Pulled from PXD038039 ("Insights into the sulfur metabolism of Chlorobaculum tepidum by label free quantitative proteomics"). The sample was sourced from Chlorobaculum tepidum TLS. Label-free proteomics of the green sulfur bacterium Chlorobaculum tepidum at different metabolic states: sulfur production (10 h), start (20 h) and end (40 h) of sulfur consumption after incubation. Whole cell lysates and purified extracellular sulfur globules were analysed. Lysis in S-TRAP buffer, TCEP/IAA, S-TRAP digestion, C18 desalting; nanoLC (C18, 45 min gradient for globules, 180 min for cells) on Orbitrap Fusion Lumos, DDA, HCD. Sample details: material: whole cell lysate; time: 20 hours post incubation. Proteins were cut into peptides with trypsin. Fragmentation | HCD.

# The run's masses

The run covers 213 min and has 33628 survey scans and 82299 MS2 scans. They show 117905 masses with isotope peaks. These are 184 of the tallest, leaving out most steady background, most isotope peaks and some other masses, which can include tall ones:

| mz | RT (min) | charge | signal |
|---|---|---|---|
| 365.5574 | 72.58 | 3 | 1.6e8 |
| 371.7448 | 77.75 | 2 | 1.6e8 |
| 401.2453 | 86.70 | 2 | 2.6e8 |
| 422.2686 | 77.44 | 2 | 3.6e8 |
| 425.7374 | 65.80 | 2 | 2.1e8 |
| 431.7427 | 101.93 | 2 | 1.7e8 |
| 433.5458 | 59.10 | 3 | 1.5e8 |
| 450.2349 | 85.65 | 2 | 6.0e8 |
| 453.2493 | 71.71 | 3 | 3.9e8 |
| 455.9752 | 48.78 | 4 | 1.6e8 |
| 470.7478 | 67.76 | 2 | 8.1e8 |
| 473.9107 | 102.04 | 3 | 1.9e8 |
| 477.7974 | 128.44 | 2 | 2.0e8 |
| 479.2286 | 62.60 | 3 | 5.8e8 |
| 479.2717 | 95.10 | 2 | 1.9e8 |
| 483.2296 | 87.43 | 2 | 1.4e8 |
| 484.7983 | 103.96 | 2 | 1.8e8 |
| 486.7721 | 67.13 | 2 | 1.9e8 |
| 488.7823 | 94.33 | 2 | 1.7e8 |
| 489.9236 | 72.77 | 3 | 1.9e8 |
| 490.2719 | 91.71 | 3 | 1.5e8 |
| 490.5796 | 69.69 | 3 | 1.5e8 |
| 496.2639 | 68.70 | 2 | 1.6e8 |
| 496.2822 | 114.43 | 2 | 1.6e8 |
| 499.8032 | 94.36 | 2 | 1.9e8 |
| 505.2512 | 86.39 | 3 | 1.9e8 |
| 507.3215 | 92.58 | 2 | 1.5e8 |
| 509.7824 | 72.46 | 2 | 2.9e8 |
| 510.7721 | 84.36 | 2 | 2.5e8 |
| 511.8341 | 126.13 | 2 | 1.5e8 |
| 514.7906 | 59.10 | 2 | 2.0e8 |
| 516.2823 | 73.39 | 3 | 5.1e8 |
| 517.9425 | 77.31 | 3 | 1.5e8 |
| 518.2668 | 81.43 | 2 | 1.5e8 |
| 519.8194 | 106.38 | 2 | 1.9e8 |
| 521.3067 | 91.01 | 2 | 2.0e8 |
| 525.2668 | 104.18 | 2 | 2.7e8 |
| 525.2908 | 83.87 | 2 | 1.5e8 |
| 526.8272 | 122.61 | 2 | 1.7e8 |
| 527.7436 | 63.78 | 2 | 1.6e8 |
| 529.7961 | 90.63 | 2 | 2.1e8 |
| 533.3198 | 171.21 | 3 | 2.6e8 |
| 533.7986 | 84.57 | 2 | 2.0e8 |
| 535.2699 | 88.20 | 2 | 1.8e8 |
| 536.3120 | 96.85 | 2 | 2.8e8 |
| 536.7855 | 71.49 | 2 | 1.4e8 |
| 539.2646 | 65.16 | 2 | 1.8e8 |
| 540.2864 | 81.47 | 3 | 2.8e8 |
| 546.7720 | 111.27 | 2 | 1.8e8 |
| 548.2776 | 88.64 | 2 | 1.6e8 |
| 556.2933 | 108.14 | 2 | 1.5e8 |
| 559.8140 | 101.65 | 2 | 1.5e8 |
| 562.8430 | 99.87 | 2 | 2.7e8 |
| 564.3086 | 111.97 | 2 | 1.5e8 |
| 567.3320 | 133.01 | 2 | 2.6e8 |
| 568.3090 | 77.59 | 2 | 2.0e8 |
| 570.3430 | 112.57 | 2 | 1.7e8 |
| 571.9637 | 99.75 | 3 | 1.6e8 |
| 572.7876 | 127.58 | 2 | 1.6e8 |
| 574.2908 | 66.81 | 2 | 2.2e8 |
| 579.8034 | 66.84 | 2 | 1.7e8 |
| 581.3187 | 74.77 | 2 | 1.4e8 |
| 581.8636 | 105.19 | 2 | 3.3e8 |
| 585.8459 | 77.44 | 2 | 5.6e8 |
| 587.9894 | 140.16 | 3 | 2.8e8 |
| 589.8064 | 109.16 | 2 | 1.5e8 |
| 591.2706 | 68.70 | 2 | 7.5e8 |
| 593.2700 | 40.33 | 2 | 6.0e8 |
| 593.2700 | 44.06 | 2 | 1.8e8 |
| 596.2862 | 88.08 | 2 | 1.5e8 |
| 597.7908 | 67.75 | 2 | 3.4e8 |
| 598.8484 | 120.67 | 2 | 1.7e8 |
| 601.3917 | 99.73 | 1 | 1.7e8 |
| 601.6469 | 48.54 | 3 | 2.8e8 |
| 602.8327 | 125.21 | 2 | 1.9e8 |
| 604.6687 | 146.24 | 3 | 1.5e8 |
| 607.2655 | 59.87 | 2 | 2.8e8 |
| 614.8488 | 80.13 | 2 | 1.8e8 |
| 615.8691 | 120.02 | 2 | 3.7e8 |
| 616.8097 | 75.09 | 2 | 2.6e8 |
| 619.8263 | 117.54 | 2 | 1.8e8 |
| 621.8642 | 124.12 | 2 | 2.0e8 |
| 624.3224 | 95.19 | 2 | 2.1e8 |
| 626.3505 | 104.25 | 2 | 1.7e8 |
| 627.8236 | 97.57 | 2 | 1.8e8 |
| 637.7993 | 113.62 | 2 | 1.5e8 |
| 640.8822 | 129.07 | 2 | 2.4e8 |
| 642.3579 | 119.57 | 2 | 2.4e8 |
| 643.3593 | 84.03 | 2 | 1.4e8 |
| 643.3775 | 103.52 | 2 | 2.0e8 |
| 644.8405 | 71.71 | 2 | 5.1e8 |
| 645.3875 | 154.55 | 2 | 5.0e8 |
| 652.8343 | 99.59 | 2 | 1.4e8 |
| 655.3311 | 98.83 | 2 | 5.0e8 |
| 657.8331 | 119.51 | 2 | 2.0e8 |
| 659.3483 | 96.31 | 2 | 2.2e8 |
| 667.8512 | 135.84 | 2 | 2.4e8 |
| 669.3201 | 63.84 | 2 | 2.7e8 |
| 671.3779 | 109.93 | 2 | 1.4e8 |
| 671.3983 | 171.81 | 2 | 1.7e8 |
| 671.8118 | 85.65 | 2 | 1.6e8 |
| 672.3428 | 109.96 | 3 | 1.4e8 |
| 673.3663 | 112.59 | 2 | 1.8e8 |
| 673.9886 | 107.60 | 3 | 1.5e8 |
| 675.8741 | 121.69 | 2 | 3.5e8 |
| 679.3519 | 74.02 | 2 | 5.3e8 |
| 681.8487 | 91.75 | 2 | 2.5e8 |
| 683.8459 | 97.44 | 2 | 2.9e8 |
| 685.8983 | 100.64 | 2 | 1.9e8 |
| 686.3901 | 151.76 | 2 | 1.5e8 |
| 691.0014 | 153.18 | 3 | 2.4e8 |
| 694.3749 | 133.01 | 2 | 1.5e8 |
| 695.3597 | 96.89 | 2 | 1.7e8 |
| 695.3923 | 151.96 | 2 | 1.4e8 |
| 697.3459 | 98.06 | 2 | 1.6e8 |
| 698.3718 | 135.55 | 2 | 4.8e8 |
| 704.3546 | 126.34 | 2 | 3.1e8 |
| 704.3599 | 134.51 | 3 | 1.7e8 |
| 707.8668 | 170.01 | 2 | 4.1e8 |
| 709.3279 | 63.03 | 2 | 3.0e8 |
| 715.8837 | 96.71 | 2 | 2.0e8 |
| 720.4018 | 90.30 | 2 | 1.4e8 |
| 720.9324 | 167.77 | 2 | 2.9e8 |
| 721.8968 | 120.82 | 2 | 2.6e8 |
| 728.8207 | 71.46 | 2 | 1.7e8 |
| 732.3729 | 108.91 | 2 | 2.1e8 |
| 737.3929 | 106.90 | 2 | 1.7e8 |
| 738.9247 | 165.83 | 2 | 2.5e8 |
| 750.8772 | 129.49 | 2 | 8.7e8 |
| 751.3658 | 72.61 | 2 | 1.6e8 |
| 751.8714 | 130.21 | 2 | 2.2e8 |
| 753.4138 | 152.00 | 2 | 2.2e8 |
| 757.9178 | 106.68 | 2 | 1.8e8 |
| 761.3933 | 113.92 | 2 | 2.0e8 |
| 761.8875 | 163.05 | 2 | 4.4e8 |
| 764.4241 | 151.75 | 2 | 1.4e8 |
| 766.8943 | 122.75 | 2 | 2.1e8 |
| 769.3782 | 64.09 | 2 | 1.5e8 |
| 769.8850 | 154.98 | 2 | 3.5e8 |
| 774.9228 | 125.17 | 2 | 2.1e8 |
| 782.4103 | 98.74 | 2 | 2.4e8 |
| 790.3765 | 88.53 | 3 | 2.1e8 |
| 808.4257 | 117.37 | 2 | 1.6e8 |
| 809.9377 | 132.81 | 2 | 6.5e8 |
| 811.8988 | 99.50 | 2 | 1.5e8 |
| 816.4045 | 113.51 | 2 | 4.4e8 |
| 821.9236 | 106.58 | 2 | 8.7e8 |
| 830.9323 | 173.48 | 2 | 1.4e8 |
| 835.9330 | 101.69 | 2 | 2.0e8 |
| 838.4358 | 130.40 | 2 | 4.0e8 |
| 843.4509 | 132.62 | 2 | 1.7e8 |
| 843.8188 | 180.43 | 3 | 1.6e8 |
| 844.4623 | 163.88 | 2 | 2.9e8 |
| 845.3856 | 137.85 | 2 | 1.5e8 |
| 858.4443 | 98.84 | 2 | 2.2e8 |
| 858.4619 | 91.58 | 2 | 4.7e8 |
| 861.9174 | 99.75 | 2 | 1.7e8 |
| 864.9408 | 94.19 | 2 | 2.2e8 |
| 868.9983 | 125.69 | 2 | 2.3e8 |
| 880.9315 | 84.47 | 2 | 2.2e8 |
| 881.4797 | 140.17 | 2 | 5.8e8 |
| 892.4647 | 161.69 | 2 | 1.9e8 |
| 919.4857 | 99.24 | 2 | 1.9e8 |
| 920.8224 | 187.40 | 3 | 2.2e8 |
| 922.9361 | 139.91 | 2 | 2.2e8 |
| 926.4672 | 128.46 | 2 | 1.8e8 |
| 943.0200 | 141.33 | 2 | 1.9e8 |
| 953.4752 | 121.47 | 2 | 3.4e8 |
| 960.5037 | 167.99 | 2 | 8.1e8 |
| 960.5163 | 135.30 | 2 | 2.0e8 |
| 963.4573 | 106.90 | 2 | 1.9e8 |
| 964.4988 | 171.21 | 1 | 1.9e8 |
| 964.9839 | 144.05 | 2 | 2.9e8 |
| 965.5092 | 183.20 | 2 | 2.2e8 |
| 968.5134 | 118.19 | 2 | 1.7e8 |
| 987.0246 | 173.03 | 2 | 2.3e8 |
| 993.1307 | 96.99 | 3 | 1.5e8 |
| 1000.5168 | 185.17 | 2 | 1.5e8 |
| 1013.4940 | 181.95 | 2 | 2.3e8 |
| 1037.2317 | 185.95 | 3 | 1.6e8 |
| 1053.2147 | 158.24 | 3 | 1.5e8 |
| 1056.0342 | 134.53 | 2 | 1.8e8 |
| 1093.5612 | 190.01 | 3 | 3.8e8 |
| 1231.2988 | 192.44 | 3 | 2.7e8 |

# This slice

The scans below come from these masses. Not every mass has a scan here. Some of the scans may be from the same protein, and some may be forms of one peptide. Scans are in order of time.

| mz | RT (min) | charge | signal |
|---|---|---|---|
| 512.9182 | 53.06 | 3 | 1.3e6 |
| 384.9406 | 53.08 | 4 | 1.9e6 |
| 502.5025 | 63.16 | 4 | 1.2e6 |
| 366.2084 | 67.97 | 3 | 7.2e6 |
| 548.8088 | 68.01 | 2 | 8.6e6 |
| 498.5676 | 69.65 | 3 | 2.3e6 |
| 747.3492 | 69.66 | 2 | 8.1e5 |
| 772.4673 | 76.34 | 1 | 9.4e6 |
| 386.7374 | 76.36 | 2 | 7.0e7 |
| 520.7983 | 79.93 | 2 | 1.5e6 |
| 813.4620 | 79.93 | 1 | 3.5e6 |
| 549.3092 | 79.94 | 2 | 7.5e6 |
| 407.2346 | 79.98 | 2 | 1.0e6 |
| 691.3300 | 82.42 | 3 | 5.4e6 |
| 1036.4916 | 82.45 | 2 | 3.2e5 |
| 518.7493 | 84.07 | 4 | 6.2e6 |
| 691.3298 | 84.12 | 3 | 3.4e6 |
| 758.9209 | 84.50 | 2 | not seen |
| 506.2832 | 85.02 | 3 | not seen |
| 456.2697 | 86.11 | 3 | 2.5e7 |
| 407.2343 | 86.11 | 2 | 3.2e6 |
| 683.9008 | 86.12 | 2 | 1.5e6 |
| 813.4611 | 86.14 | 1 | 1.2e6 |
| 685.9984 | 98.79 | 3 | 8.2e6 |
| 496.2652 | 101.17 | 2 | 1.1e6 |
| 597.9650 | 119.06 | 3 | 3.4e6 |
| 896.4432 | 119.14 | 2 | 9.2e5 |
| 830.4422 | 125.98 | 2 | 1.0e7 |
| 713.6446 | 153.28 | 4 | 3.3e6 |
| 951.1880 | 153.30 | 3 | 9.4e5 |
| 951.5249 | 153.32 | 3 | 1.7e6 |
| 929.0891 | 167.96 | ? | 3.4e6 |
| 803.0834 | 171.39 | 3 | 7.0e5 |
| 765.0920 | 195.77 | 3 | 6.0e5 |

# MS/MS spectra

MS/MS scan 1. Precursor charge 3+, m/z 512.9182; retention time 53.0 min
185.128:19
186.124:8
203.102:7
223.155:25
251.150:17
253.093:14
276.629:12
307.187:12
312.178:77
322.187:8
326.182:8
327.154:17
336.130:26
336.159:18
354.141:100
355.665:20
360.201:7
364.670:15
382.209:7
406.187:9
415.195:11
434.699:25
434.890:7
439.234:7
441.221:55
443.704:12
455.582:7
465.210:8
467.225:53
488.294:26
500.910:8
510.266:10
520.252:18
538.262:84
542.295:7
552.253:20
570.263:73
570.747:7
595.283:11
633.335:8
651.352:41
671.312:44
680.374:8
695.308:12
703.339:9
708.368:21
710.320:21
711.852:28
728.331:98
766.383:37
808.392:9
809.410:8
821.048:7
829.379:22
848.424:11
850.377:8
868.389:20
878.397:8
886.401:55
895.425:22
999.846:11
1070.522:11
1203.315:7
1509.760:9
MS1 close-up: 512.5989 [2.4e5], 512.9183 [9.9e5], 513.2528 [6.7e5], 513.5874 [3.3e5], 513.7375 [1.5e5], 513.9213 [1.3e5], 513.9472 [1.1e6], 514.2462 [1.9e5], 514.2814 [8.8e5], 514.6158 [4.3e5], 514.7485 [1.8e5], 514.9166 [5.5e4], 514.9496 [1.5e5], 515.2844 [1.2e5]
Call: TDHIAIGTGTEEHR
Confidence: very strong
Fragment assignments: 185.128 int. IA; 223.155 int. HI-CO; 251.150 int. HI; 253.093 int. DH; 276.629 y4-H2O 2+; 312.178 y2; 322.187 int. HIA; 327.154 y5-H2O 2+; 336.130 b3-H2O; 336.159 y5 2+; 354.141 b3; 355.665 y6-H2O 2+; 364.670 y6 2+; 406.187 y7-H2O 2+; 415.195 y7 2+; 434.699 y8-H2O 2+; 441.221 y3; 443.704 y8 2+; 467.225 b4; 510.266 a5; 520.252 b5-H2O; 538.262 b5; 552.253 y4-H2O; 570.263 y4; 633.335 b6-H2O; 651.352 b6; 671.312 y5; 680.374 a7; 708.368 b7; 710.320 y6-H2O; 728.331 y6; 809.410 b8; 829.379 y7; 848.424 b9-H2O; 868.389 y8-H2O; 886.401 y8; 1070.522 y10
Further peaks fit a co-eluting peptide: IGKDQVEDYANRK, charge 3, m/z 512.60; its peaks: 488.294 y4; 542.295 b5; 766.383 y6; 895.425 y7

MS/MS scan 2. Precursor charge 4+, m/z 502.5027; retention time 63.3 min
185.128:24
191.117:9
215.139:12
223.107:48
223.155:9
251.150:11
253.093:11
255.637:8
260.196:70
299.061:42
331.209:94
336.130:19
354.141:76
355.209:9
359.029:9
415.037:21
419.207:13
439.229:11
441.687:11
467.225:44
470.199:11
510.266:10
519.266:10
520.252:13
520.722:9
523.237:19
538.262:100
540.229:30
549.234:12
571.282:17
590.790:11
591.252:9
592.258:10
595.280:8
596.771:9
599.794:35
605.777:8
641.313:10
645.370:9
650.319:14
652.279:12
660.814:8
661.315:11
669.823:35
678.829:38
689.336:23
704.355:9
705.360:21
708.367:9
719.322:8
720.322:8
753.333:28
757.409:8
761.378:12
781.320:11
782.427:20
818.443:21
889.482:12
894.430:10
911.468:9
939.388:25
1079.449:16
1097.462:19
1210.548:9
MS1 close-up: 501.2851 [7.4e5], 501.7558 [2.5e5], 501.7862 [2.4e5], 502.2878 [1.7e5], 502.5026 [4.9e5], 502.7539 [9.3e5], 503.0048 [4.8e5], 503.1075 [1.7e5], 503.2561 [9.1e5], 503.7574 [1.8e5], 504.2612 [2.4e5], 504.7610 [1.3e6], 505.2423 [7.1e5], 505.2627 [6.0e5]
Compared with scan 1, this peptide measures about 470.25 Da heavier. Shared peaks include that scan's b3, b4, b5 and b7. Shifted by that mass, divided by the ion's charge: that scan's y2 to 782.427 (y6 here), y3 to 911.468 (y7 here), y5 2+ to 571.282 (y9 2+ here), y6 2+ to 599.794 (y10 2+ here), y7 2+ to 650.319 (y11 2+ here).
Call: TDHIAIGTGTEEHRNDIK
Confidence: very strong
Fragment assignments: 185.128 int. IA; 223.155 int. HI-CO; 251.150 int. HI; 253.093 int. DH; 260.196 y2; 336.130 b3-H2O; 354.141 b3; 439.229 a4; 467.225 b4; 510.266 a5; 520.252 b5-H2O; 523.237 int. HRND; 538.262 b5; 571.282 y9 2+; 590.790 y10-H2O 2+; 599.794 y10 2+; 641.313 y11-H2O 2+; 645.370 y5; 650.319 y11 2+; 669.823 y12-H2O 2+; 678.829 y12 2+; 708.367 b7; 782.427 y6; 911.468 y7

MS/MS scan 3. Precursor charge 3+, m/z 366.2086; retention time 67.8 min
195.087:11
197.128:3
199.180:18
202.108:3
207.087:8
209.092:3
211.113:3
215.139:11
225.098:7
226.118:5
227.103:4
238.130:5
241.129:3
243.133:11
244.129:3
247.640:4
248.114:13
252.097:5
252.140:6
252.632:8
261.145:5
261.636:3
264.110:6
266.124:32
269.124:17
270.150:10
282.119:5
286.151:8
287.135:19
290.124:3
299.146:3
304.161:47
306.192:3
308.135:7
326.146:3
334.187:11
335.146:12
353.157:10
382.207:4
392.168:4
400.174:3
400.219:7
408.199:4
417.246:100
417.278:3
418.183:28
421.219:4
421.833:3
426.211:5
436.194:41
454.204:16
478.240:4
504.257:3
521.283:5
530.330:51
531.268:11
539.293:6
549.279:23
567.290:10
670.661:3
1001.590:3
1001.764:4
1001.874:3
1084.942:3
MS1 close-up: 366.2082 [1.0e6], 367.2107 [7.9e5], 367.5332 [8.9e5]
Call: AGHSTILIER
Confidence: very strong
Fragment assignments: 195.087 int. GH; 197.128 int. TI-H2O; 207.087 int. HS-H2O; 215.139 int. TI; 225.098 int. HS; 238.130 a3; 243.133 int. IE; 248.114 b3-H2O; 264.110 int. GHS-H2O; 266.124 b3; 282.119 int. GHS; 286.151 y2-H2O; 287.135 y2-NH3; 304.161 y2; 308.135 int. HST-H2O; 326.146 int. HST; 335.146 b4-H2O; 353.157 b4; 400.219 y3-NH3; 417.246 y3; 426.211 a5; 436.194 b5-H2O; 454.204 b5; 530.330 y4; 539.293 a6; 549.279 b6-H2O; 567.290 b6

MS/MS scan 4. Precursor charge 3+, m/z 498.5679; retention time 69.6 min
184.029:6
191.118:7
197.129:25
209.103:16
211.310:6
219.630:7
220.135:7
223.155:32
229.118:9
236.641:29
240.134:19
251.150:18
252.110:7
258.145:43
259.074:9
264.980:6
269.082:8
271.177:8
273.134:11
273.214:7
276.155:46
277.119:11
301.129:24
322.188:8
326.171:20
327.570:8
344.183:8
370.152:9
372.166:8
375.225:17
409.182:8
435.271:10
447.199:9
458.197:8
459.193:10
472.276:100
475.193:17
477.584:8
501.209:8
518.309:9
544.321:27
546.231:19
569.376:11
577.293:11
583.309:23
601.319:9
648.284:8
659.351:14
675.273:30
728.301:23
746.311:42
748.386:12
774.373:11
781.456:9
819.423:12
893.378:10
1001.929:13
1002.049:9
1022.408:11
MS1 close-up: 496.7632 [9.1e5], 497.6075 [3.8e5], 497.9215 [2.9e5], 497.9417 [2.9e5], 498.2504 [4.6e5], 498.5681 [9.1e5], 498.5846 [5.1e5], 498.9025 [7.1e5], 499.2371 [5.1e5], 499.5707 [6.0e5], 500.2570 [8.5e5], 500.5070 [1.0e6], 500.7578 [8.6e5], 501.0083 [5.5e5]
Call: SSYHAEAFEPVEK
Confidence: very strong
Fragment assignments: 197.129 int. PV; 209.103 int. HA; 229.118 int. VE; 236.641 y4 2+; 258.145 y2-H2O; 273.134 int. YH-CO; 276.155 y2; 277.119 int. FE; 301.129 int. YH; 326.171 int. EPV; 372.166 int. YHA; 375.225 y3; 409.182 int. HAEA; 447.199 a4; 472.276 y4; 475.193 b4; 501.209 int. YHAE; 546.231 b5; 583.309 y5-H2O; 601.319 y5; 675.273 b6; 728.301 b7-H2O; 746.311 b7; 748.386 y6; 819.423 y7; 893.378 b8

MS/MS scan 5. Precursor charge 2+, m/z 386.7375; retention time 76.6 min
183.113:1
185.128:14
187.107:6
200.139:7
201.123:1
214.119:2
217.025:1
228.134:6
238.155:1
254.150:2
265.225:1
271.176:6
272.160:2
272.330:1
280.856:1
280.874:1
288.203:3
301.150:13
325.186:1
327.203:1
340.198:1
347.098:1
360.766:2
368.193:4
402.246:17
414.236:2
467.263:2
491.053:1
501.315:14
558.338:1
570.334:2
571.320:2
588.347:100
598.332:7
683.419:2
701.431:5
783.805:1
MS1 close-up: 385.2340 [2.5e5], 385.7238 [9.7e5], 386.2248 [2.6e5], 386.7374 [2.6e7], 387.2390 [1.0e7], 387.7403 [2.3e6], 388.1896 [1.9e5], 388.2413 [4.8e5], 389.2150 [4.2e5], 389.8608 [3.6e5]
Call: ALSVNLR
Confidence: very strong
Fragment assignments: 183.113 int. LS-H2O; 185.128 b2; 187.107 int. SV; 200.139 int. NL-CO; 201.123 int. LS; 214.119 int. VN; 228.134 int. NL; 254.150 b3-H2O; 271.176 y2-NH3; 272.160 b3; 288.203 y2; 301.150 int. SVN; 327.203 int. VNL; 402.246 y3; 414.236 int. LSVN; 467.263 b5-H2O; 501.315 y4; 570.334 y5-H2O; 571.320 y5-NH3; 588.347 y5; 683.419 y6-H2O; 701.431 y6

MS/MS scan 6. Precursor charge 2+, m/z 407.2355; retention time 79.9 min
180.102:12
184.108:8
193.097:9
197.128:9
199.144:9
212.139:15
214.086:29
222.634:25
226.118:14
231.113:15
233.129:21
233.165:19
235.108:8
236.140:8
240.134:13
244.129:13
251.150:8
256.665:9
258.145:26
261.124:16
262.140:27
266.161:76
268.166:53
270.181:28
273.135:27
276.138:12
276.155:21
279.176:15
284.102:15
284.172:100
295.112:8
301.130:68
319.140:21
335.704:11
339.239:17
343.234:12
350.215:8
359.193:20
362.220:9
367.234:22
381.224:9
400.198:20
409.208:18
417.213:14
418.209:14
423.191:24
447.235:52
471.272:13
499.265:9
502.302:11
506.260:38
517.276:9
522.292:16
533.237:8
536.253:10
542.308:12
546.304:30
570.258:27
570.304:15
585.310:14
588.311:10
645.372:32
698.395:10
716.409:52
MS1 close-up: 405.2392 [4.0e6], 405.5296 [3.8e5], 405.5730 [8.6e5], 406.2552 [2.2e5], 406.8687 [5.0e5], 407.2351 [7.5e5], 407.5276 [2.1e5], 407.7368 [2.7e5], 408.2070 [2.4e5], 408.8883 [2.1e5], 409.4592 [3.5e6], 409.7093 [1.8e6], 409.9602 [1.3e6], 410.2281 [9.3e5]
Call: PAVVYHK
Confidence: very strong
Fragment assignments: 266.161 y2-H2O; 268.166 b3; 270.181 int. AVV; 284.172 y2; 339.239 a4; 367.234 b4; 400.198 int. VYH; 447.235 y3; 499.265 int. VVYH; 546.304 y4; 645.372 y5; 716.409 y6

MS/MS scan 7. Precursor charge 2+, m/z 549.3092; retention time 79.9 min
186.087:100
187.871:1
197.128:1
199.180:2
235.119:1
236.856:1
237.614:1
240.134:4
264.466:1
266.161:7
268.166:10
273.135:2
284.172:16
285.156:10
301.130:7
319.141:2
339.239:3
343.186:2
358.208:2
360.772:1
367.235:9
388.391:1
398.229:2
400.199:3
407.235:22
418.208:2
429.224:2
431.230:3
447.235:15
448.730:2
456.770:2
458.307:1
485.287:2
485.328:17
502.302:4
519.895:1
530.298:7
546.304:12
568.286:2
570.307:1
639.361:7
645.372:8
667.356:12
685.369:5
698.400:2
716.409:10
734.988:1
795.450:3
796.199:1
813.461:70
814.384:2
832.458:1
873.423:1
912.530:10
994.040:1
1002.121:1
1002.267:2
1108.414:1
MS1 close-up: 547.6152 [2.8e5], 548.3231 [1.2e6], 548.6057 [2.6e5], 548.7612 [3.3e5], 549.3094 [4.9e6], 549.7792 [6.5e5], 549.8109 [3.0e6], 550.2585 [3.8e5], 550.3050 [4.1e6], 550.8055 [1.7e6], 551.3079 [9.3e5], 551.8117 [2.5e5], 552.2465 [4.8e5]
Against scan 6, this peptide measures about 284.15 Da heavier. The peaks in common include scan 6's y2, y3, y4, y5 and y6.
Call: GQVPAVVYHK
Confidence: very strong
Fragment assignments: 186.087 b2; 197.128 int. VP; 266.161 y2-H2O; 268.166 int. VPA; 273.135 int. YH-CO; 284.172 y2; 285.156 b3; 301.130 int. YH; 367.235 int. VPAV; 400.199 int. VYH; 407.235 y7 2+; 429.224 y3-H2O; 447.235 y3; 456.770 y8 2+; 530.298 int. PAVVY; 546.304 y4; 645.372 y5; 667.356 int. PAVVYH; 716.409 y6; 813.461 y7; 912.530 y8

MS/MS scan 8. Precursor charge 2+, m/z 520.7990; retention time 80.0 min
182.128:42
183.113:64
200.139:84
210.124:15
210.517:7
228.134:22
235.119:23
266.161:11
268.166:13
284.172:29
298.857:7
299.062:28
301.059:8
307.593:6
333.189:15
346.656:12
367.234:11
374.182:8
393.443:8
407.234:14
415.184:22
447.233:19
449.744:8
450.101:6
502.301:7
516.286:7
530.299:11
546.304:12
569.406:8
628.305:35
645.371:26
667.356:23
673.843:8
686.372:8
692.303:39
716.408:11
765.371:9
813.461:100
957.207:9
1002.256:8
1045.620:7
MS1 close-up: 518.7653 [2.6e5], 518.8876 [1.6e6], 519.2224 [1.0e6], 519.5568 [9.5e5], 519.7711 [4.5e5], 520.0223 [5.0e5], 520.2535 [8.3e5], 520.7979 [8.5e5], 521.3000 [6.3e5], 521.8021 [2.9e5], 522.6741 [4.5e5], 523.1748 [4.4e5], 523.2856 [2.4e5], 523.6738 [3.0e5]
Relative to scan 7, the neutral mass is about 57.02 Da lighter. The two peak together, so the shorter may have broken off the longer in the ion source. The peaks in common include scan 7's y2, y3, y4, y5, y6, y7 and y7 2+. Shifted by that mass: scan 7's b3 to 228.134 (b2 here).
Call: QVPAVVYHK
Confidence: very strong
Fragment assignments: 200.139 a2; 210.124 b2-H2O; 228.134 b2; 266.161 y2-H2O; 268.166 int. VPA; 284.172 y2; 367.234 int. VPAV; 407.234 y7 2+; 447.233 y3; 530.299 int. PAVVY; 546.304 y4; 645.371 y5; 667.356 int. PAVVYH; 716.408 y6; 813.461 y7

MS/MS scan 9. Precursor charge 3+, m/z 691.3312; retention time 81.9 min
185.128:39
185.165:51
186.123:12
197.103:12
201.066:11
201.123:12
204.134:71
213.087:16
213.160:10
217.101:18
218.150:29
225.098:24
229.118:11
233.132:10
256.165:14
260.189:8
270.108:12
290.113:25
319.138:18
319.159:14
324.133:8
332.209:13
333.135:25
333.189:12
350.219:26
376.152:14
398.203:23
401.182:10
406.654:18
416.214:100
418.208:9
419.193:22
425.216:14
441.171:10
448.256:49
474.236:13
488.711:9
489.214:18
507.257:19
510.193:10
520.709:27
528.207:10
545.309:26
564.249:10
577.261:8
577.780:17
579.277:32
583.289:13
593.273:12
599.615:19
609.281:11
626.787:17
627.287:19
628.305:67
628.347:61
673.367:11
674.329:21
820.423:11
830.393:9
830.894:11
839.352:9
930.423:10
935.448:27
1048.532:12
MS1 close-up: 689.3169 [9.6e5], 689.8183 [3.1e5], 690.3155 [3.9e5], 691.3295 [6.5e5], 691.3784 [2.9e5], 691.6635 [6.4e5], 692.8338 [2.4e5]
Call: LVHSSESHM[+15.9949]IDLQYPDGK
Confidence: very strong
Fragment assignments: 185.165 a2; 186.123 y2-H2O; 204.134 y2; 213.160 b2; 270.108 int. PDG; 319.159 y3; 332.209 b3-H2O; 350.219 b3; 376.152 int. M[+15.9949]ID; 398.203 y4-H2O; 416.214 y4; 441.171 int. HSSE; 579.277 y5; 626.787 b11 2+; 627.287 b11 2+ isotope; 820.423 y7; 930.423 y16 2+; 935.448 y8; 1048.532 y9

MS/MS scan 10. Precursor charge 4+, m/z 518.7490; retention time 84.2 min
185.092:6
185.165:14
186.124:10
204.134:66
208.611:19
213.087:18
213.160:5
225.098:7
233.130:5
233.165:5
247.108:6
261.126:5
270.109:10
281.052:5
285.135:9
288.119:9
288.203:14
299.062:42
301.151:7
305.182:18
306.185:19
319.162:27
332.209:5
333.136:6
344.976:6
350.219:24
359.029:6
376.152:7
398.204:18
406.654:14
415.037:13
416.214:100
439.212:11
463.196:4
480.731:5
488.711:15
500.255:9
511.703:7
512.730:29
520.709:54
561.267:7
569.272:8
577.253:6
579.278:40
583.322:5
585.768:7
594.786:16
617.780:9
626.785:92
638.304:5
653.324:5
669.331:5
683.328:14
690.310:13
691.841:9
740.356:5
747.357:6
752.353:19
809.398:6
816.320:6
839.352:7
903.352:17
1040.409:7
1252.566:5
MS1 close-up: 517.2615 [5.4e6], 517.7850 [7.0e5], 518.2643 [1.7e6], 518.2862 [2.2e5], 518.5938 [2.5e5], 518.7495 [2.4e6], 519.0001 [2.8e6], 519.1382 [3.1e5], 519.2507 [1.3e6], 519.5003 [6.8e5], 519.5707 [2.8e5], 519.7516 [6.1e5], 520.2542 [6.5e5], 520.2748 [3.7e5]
Same neutral mass as scan 9, in a different charge state, but 2 min later. Shared peaks include scan 9's b2, b3, b11 2+, y2, y3, y4 and y5.
Call: LVHSSESHM[+15.9949]IDLQYPDGK
Confidence: very strong
Fragment assignments: 185.092 int. PD-CO; 185.165 a2; 186.124 y2-H2O; 204.134 y2; 208.611 y4 2+; 213.087 int. PD; 213.160 b2; 225.098 int. HS; 233.130 int. M[+15.9949]I-CO; 261.126 int. M[+15.9949]I; 270.109 int. PDG; 301.151 y3-H2O; 319.162 y3; 332.209 b3-H2O; 350.219 b3; 376.152 int. M[+15.9949]ID; 398.204 y4-H2O; 416.214 y4; 439.212 b8 2+; 512.730 b9 2+; 561.267 y5-H2O; 569.272 b10 2+; 579.278 y5; 617.780 b11-H2O 2+; 626.785 b11 2+; 653.324 b6; 683.328 b12 2+; 690.310 y6-NH3; 740.356 b7; 747.357 b13 2+; 1252.566 b11

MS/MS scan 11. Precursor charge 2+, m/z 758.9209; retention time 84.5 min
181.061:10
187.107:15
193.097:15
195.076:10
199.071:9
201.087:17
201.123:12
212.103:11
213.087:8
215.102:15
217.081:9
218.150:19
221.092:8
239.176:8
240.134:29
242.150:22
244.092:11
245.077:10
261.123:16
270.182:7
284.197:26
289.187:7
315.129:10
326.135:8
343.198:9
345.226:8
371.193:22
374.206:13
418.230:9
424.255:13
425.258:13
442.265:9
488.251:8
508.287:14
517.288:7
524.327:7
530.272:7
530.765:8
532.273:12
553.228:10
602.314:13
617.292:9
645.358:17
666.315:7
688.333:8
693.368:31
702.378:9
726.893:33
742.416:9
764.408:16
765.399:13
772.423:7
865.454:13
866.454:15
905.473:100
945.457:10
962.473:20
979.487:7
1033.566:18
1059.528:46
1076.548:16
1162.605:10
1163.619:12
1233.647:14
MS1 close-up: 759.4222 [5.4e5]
Call: IGIAEKPYLNEAAK
Confidence: very strong
Fragment assignments: 201.123 y2-NH3; 218.150 y2; 242.150 int. GIA; 284.197 b3; 289.187 y3; 315.129 int. NEA; 371.193 int. GIAE; 374.206 int. PYL; 418.230 y4; 442.265 int. IAEK; 488.251 int. PYLN; 508.287 y9-H2O 2+; 517.288 y9 2+; 532.273 y5; 617.292 int. PYLNE; 645.358 y6; 688.333 int. PYLNEA; 693.368 y13-H2O 2+; 702.378 y13 2+; 905.473 y8; 1033.566 y9; 1162.605 y10; 1233.647 y11

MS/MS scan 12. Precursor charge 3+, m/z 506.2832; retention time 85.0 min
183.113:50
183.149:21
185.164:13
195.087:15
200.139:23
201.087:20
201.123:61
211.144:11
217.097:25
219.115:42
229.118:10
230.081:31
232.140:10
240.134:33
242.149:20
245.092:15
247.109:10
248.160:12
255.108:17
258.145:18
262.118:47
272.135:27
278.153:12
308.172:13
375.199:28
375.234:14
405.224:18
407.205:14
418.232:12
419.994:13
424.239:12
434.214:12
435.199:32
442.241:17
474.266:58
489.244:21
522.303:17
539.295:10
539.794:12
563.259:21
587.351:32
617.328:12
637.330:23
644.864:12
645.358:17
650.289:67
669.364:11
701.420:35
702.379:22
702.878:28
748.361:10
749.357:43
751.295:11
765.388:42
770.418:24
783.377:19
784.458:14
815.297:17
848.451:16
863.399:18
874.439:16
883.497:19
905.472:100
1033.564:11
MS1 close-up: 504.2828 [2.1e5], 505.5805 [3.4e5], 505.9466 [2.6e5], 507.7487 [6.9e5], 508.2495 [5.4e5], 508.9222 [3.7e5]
The same neutral mass as scan 11, at another charge. Shared peaks include that scan's y4, y6, y8, y9 and y13 2+.
Call: IGIAEKPYLNEAAK
Confidence: strong
Fragment assignments: 200.139 y2-H2O; 201.123 y2-NH3; 418.232 y4; 617.328 y11 2+; 645.358 y6; 702.379 y13 2+; 702.878 y13 2+ isotope; 905.472 y8; 1033.564 y9

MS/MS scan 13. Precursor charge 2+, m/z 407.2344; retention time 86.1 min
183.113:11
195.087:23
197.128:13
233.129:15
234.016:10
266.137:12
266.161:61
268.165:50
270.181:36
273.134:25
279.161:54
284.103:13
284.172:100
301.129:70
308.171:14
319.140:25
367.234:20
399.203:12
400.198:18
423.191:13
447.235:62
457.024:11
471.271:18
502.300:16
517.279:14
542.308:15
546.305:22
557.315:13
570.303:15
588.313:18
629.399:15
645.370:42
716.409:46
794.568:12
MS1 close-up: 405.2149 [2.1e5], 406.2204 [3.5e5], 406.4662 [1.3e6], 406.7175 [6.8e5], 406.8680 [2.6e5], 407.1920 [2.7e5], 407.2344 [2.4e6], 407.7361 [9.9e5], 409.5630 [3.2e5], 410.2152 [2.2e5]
The same precursor as scan 6, but 6 min later. The peaks in common include that scan's b3, b4, y2, y3, y4, y5 and y6.
Call: PAVVYHK
Confidence: very strong
Fragment assignments: 266.161 y2-H2O; 268.165 b3; 270.181 int. AVV; 284.172 y2; 367.234 b4; 400.198 int. VYH; 447.235 y3; 546.305 y4; 645.370 y5; 716.409 y6

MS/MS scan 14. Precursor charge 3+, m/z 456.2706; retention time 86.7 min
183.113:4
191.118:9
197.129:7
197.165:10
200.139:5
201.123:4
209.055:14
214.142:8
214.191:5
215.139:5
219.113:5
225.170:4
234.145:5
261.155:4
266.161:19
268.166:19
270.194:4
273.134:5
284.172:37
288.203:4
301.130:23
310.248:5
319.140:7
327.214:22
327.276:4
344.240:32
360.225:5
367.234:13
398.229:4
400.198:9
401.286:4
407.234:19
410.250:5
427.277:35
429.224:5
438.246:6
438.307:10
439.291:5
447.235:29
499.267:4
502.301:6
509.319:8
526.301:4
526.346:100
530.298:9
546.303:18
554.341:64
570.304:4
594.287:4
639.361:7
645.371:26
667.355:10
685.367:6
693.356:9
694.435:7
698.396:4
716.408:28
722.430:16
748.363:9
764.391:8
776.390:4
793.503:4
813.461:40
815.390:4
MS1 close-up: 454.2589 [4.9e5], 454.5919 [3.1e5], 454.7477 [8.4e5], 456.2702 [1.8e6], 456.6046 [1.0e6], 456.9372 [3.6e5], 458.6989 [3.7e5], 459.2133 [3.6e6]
Compared with scan 7, the neutral mass is about 269.19 Da heavier. The peaks in common include scan 7's y2, y3, y4, y5, y6, y7 and y7 2+. Moved by the same mass: that scan's b3 to 554.341 (b5 here).
Call: RLGQVPAVVYHK
Confidence: very strong
Fragment assignments: 266.161 y2-H2O; 268.166 int. VPA; 270.194 b2; 284.172 y2; 327.214 b3; 367.234 int. VPAV; 400.198 int. VYH; 407.234 y7 2+; 429.224 y3-H2O; 438.246 b4-NH3; 447.235 y3; 499.267 int. VVYH; 526.346 a5; 530.298 int. PAVVY; 546.303 y4; 554.341 b5; 645.371 y5; 667.355 int. PAVVYH; 694.435 a7; 716.408 y6; 722.430 b7; 813.461 y7

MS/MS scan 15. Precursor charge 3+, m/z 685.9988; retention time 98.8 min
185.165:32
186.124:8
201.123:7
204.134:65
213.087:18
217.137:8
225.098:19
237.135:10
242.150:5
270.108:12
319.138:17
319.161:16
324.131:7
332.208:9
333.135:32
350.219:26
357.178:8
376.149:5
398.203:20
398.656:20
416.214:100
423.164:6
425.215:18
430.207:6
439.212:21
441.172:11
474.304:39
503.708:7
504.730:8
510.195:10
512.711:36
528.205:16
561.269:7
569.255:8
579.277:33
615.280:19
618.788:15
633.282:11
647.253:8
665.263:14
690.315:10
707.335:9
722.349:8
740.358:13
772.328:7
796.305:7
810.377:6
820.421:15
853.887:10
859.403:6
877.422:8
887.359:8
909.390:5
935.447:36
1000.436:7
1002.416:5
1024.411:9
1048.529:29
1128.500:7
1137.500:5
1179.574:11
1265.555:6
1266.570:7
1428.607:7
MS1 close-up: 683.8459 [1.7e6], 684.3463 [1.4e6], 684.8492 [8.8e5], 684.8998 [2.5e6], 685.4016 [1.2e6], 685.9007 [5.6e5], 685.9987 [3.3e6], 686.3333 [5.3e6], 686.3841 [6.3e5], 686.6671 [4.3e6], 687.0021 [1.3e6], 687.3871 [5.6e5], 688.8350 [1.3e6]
Against scan 10, the neutral mass is about 15.99 Da lighter. Shared peaks include that scan's b3, b7, b8 2+, y2, y3, y4 and y5. Moved by the same mass, divided by the ion's charge: scan 10's b9 2+ to 504.730, b10 2+ to 561.269, b11 2+ to 618.788.
Call: LVHSSESHMIDLQYPDGK
Confidence: very strong
Fragment assignments: 185.165 a2; 186.124 y2-H2O; 204.134 y2; 213.087 int. PD; 225.098 int. HS; 237.135 int. VH; 242.150 int. LQ; 270.108 int. PDG; 319.161 y3; 332.208 b3-H2O; 350.219 b3; 357.178 int. DLQ; 376.149 int. YPD; 398.203 y4-H2O; 416.214 y4; 430.207 b8-H2O 2+; 439.212 b8 2+; 441.172 int. HSSE; 504.730 b9 2+; 561.269 b10 2+; 579.277 y5; 615.280 y16 3+; 618.788 b11 2+; 690.315 y6-NH3; 707.335 y6; 722.349 b7-H2O; 740.358 b7; 810.377 y14 2+; 820.421 y7; 853.887 y15 2+; 859.403 b8-H2O; 877.422 b8; 935.447 y8; 1048.529 y9; 1179.574 y10

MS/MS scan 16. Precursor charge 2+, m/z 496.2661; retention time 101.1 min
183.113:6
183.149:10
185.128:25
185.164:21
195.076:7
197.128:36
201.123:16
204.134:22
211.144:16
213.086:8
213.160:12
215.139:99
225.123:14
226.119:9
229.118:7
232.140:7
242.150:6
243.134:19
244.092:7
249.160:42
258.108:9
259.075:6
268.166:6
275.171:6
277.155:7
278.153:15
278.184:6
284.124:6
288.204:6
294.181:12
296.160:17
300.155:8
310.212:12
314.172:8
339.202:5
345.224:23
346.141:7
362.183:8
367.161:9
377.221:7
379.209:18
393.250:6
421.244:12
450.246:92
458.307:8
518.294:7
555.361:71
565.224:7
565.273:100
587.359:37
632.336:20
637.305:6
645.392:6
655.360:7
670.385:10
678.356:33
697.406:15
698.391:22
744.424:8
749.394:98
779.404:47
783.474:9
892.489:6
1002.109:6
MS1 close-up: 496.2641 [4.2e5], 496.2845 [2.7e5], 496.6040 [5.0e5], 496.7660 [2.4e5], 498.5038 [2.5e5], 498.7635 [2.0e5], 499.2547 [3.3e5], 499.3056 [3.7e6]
Call: EIALDAGFR
Confidence: very strong
Fragment assignments: 201.123 int. LD-CO; 215.139 a2; 225.123 b2-H2O; 229.118 int. LD; 243.134 b2; 244.092 int. DAG; 296.160 b3-H2O; 300.155 int. ALD; 314.172 b3; 362.183 y3-NH3; 379.209 y3; 450.246 y4; 565.273 y5; 678.356 y6; 749.394 y7
Further peaks fit a co-eluting peptide: LAM[+15.9949]EDKLDPIIGR, charge 3, m/z 496.27; its peaks: 185.128 b2; 232.140 y2; 345.224 y3; 458.307 y4; 555.361 y5; 670.385 y6; 783.474 y7

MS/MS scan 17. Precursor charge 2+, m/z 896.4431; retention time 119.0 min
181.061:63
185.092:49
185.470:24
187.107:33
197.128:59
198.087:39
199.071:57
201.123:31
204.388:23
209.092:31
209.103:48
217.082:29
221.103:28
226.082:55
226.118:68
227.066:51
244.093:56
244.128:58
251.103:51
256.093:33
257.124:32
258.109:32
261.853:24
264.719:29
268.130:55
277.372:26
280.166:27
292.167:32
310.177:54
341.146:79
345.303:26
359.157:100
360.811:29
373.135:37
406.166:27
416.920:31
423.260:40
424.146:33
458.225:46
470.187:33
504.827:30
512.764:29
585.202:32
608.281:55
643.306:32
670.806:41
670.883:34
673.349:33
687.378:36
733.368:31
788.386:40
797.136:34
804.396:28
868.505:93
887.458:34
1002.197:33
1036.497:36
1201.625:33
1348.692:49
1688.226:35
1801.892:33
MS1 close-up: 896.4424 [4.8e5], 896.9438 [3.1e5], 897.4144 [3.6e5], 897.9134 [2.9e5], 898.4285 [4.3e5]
Call: DKDVQGITFDSYLYK
Confidence: very strong
Fragment assignments: 226.118 b2-H2O; 244.128 b2; 292.167 y2-H2O; 310.177 y2; 341.146 b3-H2O; 359.157 b3; 423.260 y3; 458.225 b4; 643.306 b6; 673.349 y5; 788.386 y6; 1036.497 y8

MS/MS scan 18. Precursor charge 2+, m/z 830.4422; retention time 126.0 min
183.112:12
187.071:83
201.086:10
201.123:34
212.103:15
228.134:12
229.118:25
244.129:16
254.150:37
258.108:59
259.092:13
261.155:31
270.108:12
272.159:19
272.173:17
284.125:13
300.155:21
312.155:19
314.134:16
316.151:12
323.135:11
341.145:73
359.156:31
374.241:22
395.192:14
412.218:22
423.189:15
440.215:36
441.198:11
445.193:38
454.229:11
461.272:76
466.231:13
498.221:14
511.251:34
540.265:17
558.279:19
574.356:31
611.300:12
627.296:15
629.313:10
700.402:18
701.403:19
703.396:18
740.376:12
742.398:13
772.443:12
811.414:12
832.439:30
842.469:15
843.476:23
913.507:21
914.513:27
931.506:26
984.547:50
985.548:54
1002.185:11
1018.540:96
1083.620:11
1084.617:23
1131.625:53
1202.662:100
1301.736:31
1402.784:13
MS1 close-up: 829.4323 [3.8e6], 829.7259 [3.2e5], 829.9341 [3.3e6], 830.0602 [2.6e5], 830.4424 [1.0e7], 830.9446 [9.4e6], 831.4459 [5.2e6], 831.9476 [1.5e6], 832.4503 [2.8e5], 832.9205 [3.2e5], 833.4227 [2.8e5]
Call: GEATVAISVEEISLNK
Confidence: very strong
Fragment assignments: 183.112 int. TV-H2O; 187.071 b2; 201.086 int. EA; 201.123 int. TV; 228.134 int. LN; 244.129 y2-NH3; 254.150 int. ATV-H2O; 258.108 b3; 259.092 int. EE; 261.155 y2; 272.159 int. ATV; 316.151 int. SVE; 341.145 b4-H2O; 359.156 b4; 374.241 y3; 440.215 b5-H2O; 445.193 int. SVEE; 461.272 y4; 511.251 b6-H2O; 574.356 y5; 703.396 y6; 832.439 y7; 931.506 y8; 1018.540 y9; 1131.625 y10; 1202.662 y11; 1301.736 y12; 1402.784 y13
Further peaks fit a co-eluting peptide: DLAM[+15.9949]QVAAAAPIEVSR, charge 2, m/z 829.43; its peaks: 229.118 b2; 300.155 b3; 700.402 y6; 842.469 y8; 913.507 y9; 984.547 y10; 1083.620 y11

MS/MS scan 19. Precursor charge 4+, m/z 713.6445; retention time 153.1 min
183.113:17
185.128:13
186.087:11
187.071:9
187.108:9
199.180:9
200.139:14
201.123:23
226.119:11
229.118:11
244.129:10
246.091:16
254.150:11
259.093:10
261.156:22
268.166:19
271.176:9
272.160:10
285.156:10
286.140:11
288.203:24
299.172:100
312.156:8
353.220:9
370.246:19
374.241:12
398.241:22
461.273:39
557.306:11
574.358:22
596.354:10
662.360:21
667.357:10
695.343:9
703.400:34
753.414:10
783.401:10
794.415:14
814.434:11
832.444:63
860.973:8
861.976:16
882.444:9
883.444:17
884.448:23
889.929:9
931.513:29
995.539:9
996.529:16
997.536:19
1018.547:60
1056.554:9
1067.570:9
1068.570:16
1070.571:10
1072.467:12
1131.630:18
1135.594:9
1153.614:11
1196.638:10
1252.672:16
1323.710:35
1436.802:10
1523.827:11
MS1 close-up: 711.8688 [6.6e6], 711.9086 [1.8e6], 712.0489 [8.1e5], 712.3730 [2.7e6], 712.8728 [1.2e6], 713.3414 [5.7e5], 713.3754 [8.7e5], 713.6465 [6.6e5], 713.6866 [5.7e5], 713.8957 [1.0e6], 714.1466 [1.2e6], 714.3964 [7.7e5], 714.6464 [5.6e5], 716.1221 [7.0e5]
Relative to scan 18, the neutral mass is about 1191.68 Da heavier. Shared peaks include that scan's y3, y4, y5, y6, y7, y8, y9 and y10.
Call: LGQVPAVVYHKGEATVAISVEEISLNK
Confidence: strong
Fragment assignments: 183.113 int. TV-H2O; 185.128 int. AI; 186.087 int. GQ; 187.071 int. GE; 187.108 int. SV; 201.123 int. TV; 229.118 int. VE; 244.129 y2-NH3; 254.150 int. ATV-H2O; 259.093 int. EE; 261.156 y2; 268.166 int. VPA; 271.176 a3; 272.160 int. ATV; 285.156 int. GQV; 299.172 b3; 370.246 a4; 374.241 y3; 398.241 b4; 461.273 y4; 574.358 y5; 667.357 int. PAVVYH; 703.400 y6; 814.434 y7-H2O; 832.444 y7; 860.973 b17 2+; 931.513 y8; 1018.547 y9; 1131.630 y10

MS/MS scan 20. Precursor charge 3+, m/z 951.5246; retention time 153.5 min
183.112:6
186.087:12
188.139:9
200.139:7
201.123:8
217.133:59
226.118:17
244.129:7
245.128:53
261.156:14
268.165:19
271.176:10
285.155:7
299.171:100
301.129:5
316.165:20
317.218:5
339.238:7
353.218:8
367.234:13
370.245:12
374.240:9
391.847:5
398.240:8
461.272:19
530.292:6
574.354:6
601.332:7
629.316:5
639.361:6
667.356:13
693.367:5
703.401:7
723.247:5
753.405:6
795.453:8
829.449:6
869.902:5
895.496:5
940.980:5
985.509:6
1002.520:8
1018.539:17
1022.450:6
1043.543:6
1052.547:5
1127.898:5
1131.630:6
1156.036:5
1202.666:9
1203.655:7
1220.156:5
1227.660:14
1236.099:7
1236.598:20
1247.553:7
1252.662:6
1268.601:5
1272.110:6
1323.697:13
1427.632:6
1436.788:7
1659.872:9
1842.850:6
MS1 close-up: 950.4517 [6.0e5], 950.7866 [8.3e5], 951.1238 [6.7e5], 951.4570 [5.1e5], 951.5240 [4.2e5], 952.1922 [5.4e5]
Call: LGQVPAVVYHKGEATVAISVEEISLNK with an M+1 precursor
Confidence: strong
Fragment assignments: 244.129 y2-NH3; 261.156 y2; 268.165 int. VPA; 271.176 a3; 285.155 int. GQV; 299.171 b3; 367.234 int. VPAV; 370.245 a4; 374.240 y3; 398.240 b4; 461.272 y4; 574.354 y5; 667.356 int. PAVVYH; 703.401 y6; 1018.539 y9; 1131.630 y10; 1202.666 y11; 1227.660 y23 2+; 1659.872 y16

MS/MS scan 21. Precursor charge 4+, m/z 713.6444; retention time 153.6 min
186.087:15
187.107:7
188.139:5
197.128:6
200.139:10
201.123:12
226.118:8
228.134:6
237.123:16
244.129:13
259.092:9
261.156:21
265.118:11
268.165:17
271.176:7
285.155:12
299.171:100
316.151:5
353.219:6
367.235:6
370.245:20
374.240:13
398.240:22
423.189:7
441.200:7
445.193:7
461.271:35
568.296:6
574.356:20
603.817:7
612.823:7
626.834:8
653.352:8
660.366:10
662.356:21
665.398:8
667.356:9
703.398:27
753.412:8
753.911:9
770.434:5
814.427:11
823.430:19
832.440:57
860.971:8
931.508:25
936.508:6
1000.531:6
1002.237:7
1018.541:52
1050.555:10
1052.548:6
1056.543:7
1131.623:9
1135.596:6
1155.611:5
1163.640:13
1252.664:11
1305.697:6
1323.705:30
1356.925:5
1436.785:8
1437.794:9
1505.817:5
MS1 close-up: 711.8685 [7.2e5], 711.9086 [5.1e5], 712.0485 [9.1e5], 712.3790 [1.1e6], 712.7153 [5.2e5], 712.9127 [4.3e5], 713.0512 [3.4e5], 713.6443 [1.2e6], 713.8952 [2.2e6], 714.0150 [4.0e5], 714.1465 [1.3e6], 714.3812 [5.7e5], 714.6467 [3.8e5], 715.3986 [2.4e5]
Same precursor as scan 19. The peaks in common include scan 19's y3, y4, y5, y6, y7, y8, y9 and y10.
Call: LGQVPAVVYHKGEATVAISVEEISLNK
Confidence: strong
Fragment assignments: 186.087 int. GQ; 187.107 int. SV; 197.128 int. VP; 200.139 int. QV-CO; 201.123 int. TV; 228.134 int. QV; 244.129 y2-NH3; 259.092 int. EE; 261.156 y2; 268.165 int. VPA; 271.176 a3; 285.155 int. GQV; 299.171 b3; 316.151 int. SVE; 367.235 int. VPAV; 370.245 a4; 374.240 y3; 398.240 b4; 445.193 int. SVEE; 461.271 y4; 574.356 y5; 665.398 b7; 667.356 int. PAVVYH; 703.398 y6; 814.427 y7-H2O; 832.440 y7; 860.971 b17 2+; 931.508 y8; 1000.531 y9-H2O; 1018.541 y9; 1131.623 y10

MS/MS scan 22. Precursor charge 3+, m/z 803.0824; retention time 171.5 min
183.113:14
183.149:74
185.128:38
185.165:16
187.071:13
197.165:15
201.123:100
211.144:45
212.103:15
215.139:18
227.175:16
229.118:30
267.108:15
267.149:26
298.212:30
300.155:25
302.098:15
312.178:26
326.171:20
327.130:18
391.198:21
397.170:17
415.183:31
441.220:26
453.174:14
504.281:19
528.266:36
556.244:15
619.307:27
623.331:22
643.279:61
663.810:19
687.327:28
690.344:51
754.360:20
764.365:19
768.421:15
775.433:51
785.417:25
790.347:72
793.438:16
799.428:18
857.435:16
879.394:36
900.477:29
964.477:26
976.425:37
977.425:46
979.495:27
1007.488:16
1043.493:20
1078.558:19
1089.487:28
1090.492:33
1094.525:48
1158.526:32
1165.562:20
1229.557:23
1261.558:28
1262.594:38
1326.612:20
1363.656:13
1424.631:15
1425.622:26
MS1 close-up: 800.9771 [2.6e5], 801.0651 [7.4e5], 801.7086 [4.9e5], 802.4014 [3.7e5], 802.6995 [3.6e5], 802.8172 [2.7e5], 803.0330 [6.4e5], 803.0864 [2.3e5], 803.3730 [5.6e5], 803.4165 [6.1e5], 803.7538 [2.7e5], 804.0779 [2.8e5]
Call: AILVGDAAGLVTPAN[+0.9840]GEGIFFAM[+15.9949]R
Confidence: strong
Fragment assignments: 185.128 b2; 298.212 b3; 623.331 y5-CH4SO; 663.810 y12 2+; 687.327 y5; 768.421 b9; 793.438 y7-CH4SO; 857.435 y7; 979.495 y9-CH4SO; 1043.493 y9; 1094.525 y10-CH4SO; 1158.526 y10; 1165.562 y11-CH4SO; 1229.557 y11; 1326.612 y12; 1363.656 y13-CH4SO

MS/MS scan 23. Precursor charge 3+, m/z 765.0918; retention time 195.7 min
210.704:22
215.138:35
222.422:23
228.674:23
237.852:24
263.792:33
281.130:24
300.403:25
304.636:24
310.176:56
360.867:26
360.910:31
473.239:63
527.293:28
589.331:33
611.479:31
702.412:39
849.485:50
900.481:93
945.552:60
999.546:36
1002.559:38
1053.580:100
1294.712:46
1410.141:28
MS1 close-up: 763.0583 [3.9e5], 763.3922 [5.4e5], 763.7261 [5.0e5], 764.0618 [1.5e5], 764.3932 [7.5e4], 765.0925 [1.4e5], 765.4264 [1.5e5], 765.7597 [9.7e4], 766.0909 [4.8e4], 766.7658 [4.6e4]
Call: KLYSPIFFGLQVLQSVYYK
Confidence: strong
Fragment assignments: 310.176 y2; 473.239 y3; 527.293 b9 2+; 589.331 b5; 702.412 b6; 849.485 b7; 900.481 y7; 999.546 y8; 1053.580 b9; 1294.712 b11

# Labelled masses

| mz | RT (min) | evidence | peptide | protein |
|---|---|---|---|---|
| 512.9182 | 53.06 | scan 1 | TDHIAIGTGTEEHR | bchP |
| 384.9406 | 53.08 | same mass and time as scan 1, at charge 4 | TDHIAIGTGTEEHR | bchP |
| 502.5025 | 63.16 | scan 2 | TDHIAIGTGTEEHRNDIK | bchP |
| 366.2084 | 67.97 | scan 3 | AGHSTILIER | bchP |
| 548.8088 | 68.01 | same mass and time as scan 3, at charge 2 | AGHSTILIER | bchP |
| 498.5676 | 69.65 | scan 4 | SSYHAEAFEPVEK | lipA |
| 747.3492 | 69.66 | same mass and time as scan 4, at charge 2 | SSYHAEAFEPVEK | lipA |
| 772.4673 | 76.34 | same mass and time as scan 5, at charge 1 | ALSVNLR | rplY |
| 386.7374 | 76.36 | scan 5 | ALSVNLR | rplY |
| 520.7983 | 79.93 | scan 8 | QVPAVVYHK | rplY |
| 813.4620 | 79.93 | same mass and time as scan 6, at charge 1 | PAVVYHK | rplY |
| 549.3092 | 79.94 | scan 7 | GQVPAVVYHK | rplY |
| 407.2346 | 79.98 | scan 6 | PAVVYHK | rplY |
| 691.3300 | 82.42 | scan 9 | LVHSSESHM[+15.9949]IDLQYPDGK | rplY |
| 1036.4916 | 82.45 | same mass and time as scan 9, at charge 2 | LVHSSESHM[+15.9949]IDLQYPDGK | rplY |
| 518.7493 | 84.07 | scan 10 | LVHSSESHM[+15.9949]IDLQYPDGK | rplY |
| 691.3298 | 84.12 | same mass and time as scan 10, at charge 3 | LVHSSESHM[+15.9949]IDLQYPDGK | rplY |
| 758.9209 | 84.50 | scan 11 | IGIAEKPYLNEAAK | bchP |
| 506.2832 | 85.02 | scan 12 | IGIAEKPYLNEAAK | bchP |
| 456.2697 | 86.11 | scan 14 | RLGQVPAVVYHK | rplY |
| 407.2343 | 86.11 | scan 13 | PAVVYHK | rplY |
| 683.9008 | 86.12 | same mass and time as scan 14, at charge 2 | RLGQVPAVVYHK | rplY |
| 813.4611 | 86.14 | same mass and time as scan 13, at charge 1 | PAVVYHK | rplY |
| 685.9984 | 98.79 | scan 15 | LVHSSESHMIDLQYPDGK | rplY |
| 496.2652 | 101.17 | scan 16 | EIALDAGFR | lipA |
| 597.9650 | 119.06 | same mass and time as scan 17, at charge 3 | DKDVQGITFDSYLYK | bchP |
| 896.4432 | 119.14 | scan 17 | DKDVQGITFDSYLYK | bchP |
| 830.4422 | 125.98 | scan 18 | GEATVAISVEEISLNK | rplY |
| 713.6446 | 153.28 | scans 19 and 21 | LGQVPAVVYHKGEATVAISVEEISLNK | rplY |
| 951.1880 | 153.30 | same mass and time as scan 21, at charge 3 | LGQVPAVVYHKGEATVAISVEEISLNK | rplY |
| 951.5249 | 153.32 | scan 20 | LGQVPAVVYHKGEATVAISVEEISLNK with an M+1 precursor | rplY |
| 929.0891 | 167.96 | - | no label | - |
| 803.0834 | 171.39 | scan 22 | AILVGDAAGLVTPAN[+0.9840]GEGIFFAM[+15.9949]R | bchP |
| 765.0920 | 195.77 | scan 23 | KLYSPIFFGLQVLQSVYYK | bchP |

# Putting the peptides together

- Scans 1, 2, 3, 11, 12, 17, 22 and 23: 7 peptides of Geranylgeranyl diphosphate reductase (bchP, Q8KAB0). These scans cover residues 24-33, 207-224, 234-247, 261-284, 312-330 and 344-358 of its 383 residues.
- Scans 4 and 16: 2 peptides of Lipoyl synthase (lipA, Q8KDH2). These scans cover residues 258-266 and 276-288 of its 290 residues.
- Scans 5, 6, 7, 8, 9, 10, 13, 14, 15, 18, 19, 20 and 21: 8 peptides of Large ribosomal subunit protein bL25 (rplY, Q8KCQ1). These scans cover residues 5-11 and 23-68 of its 199 residues.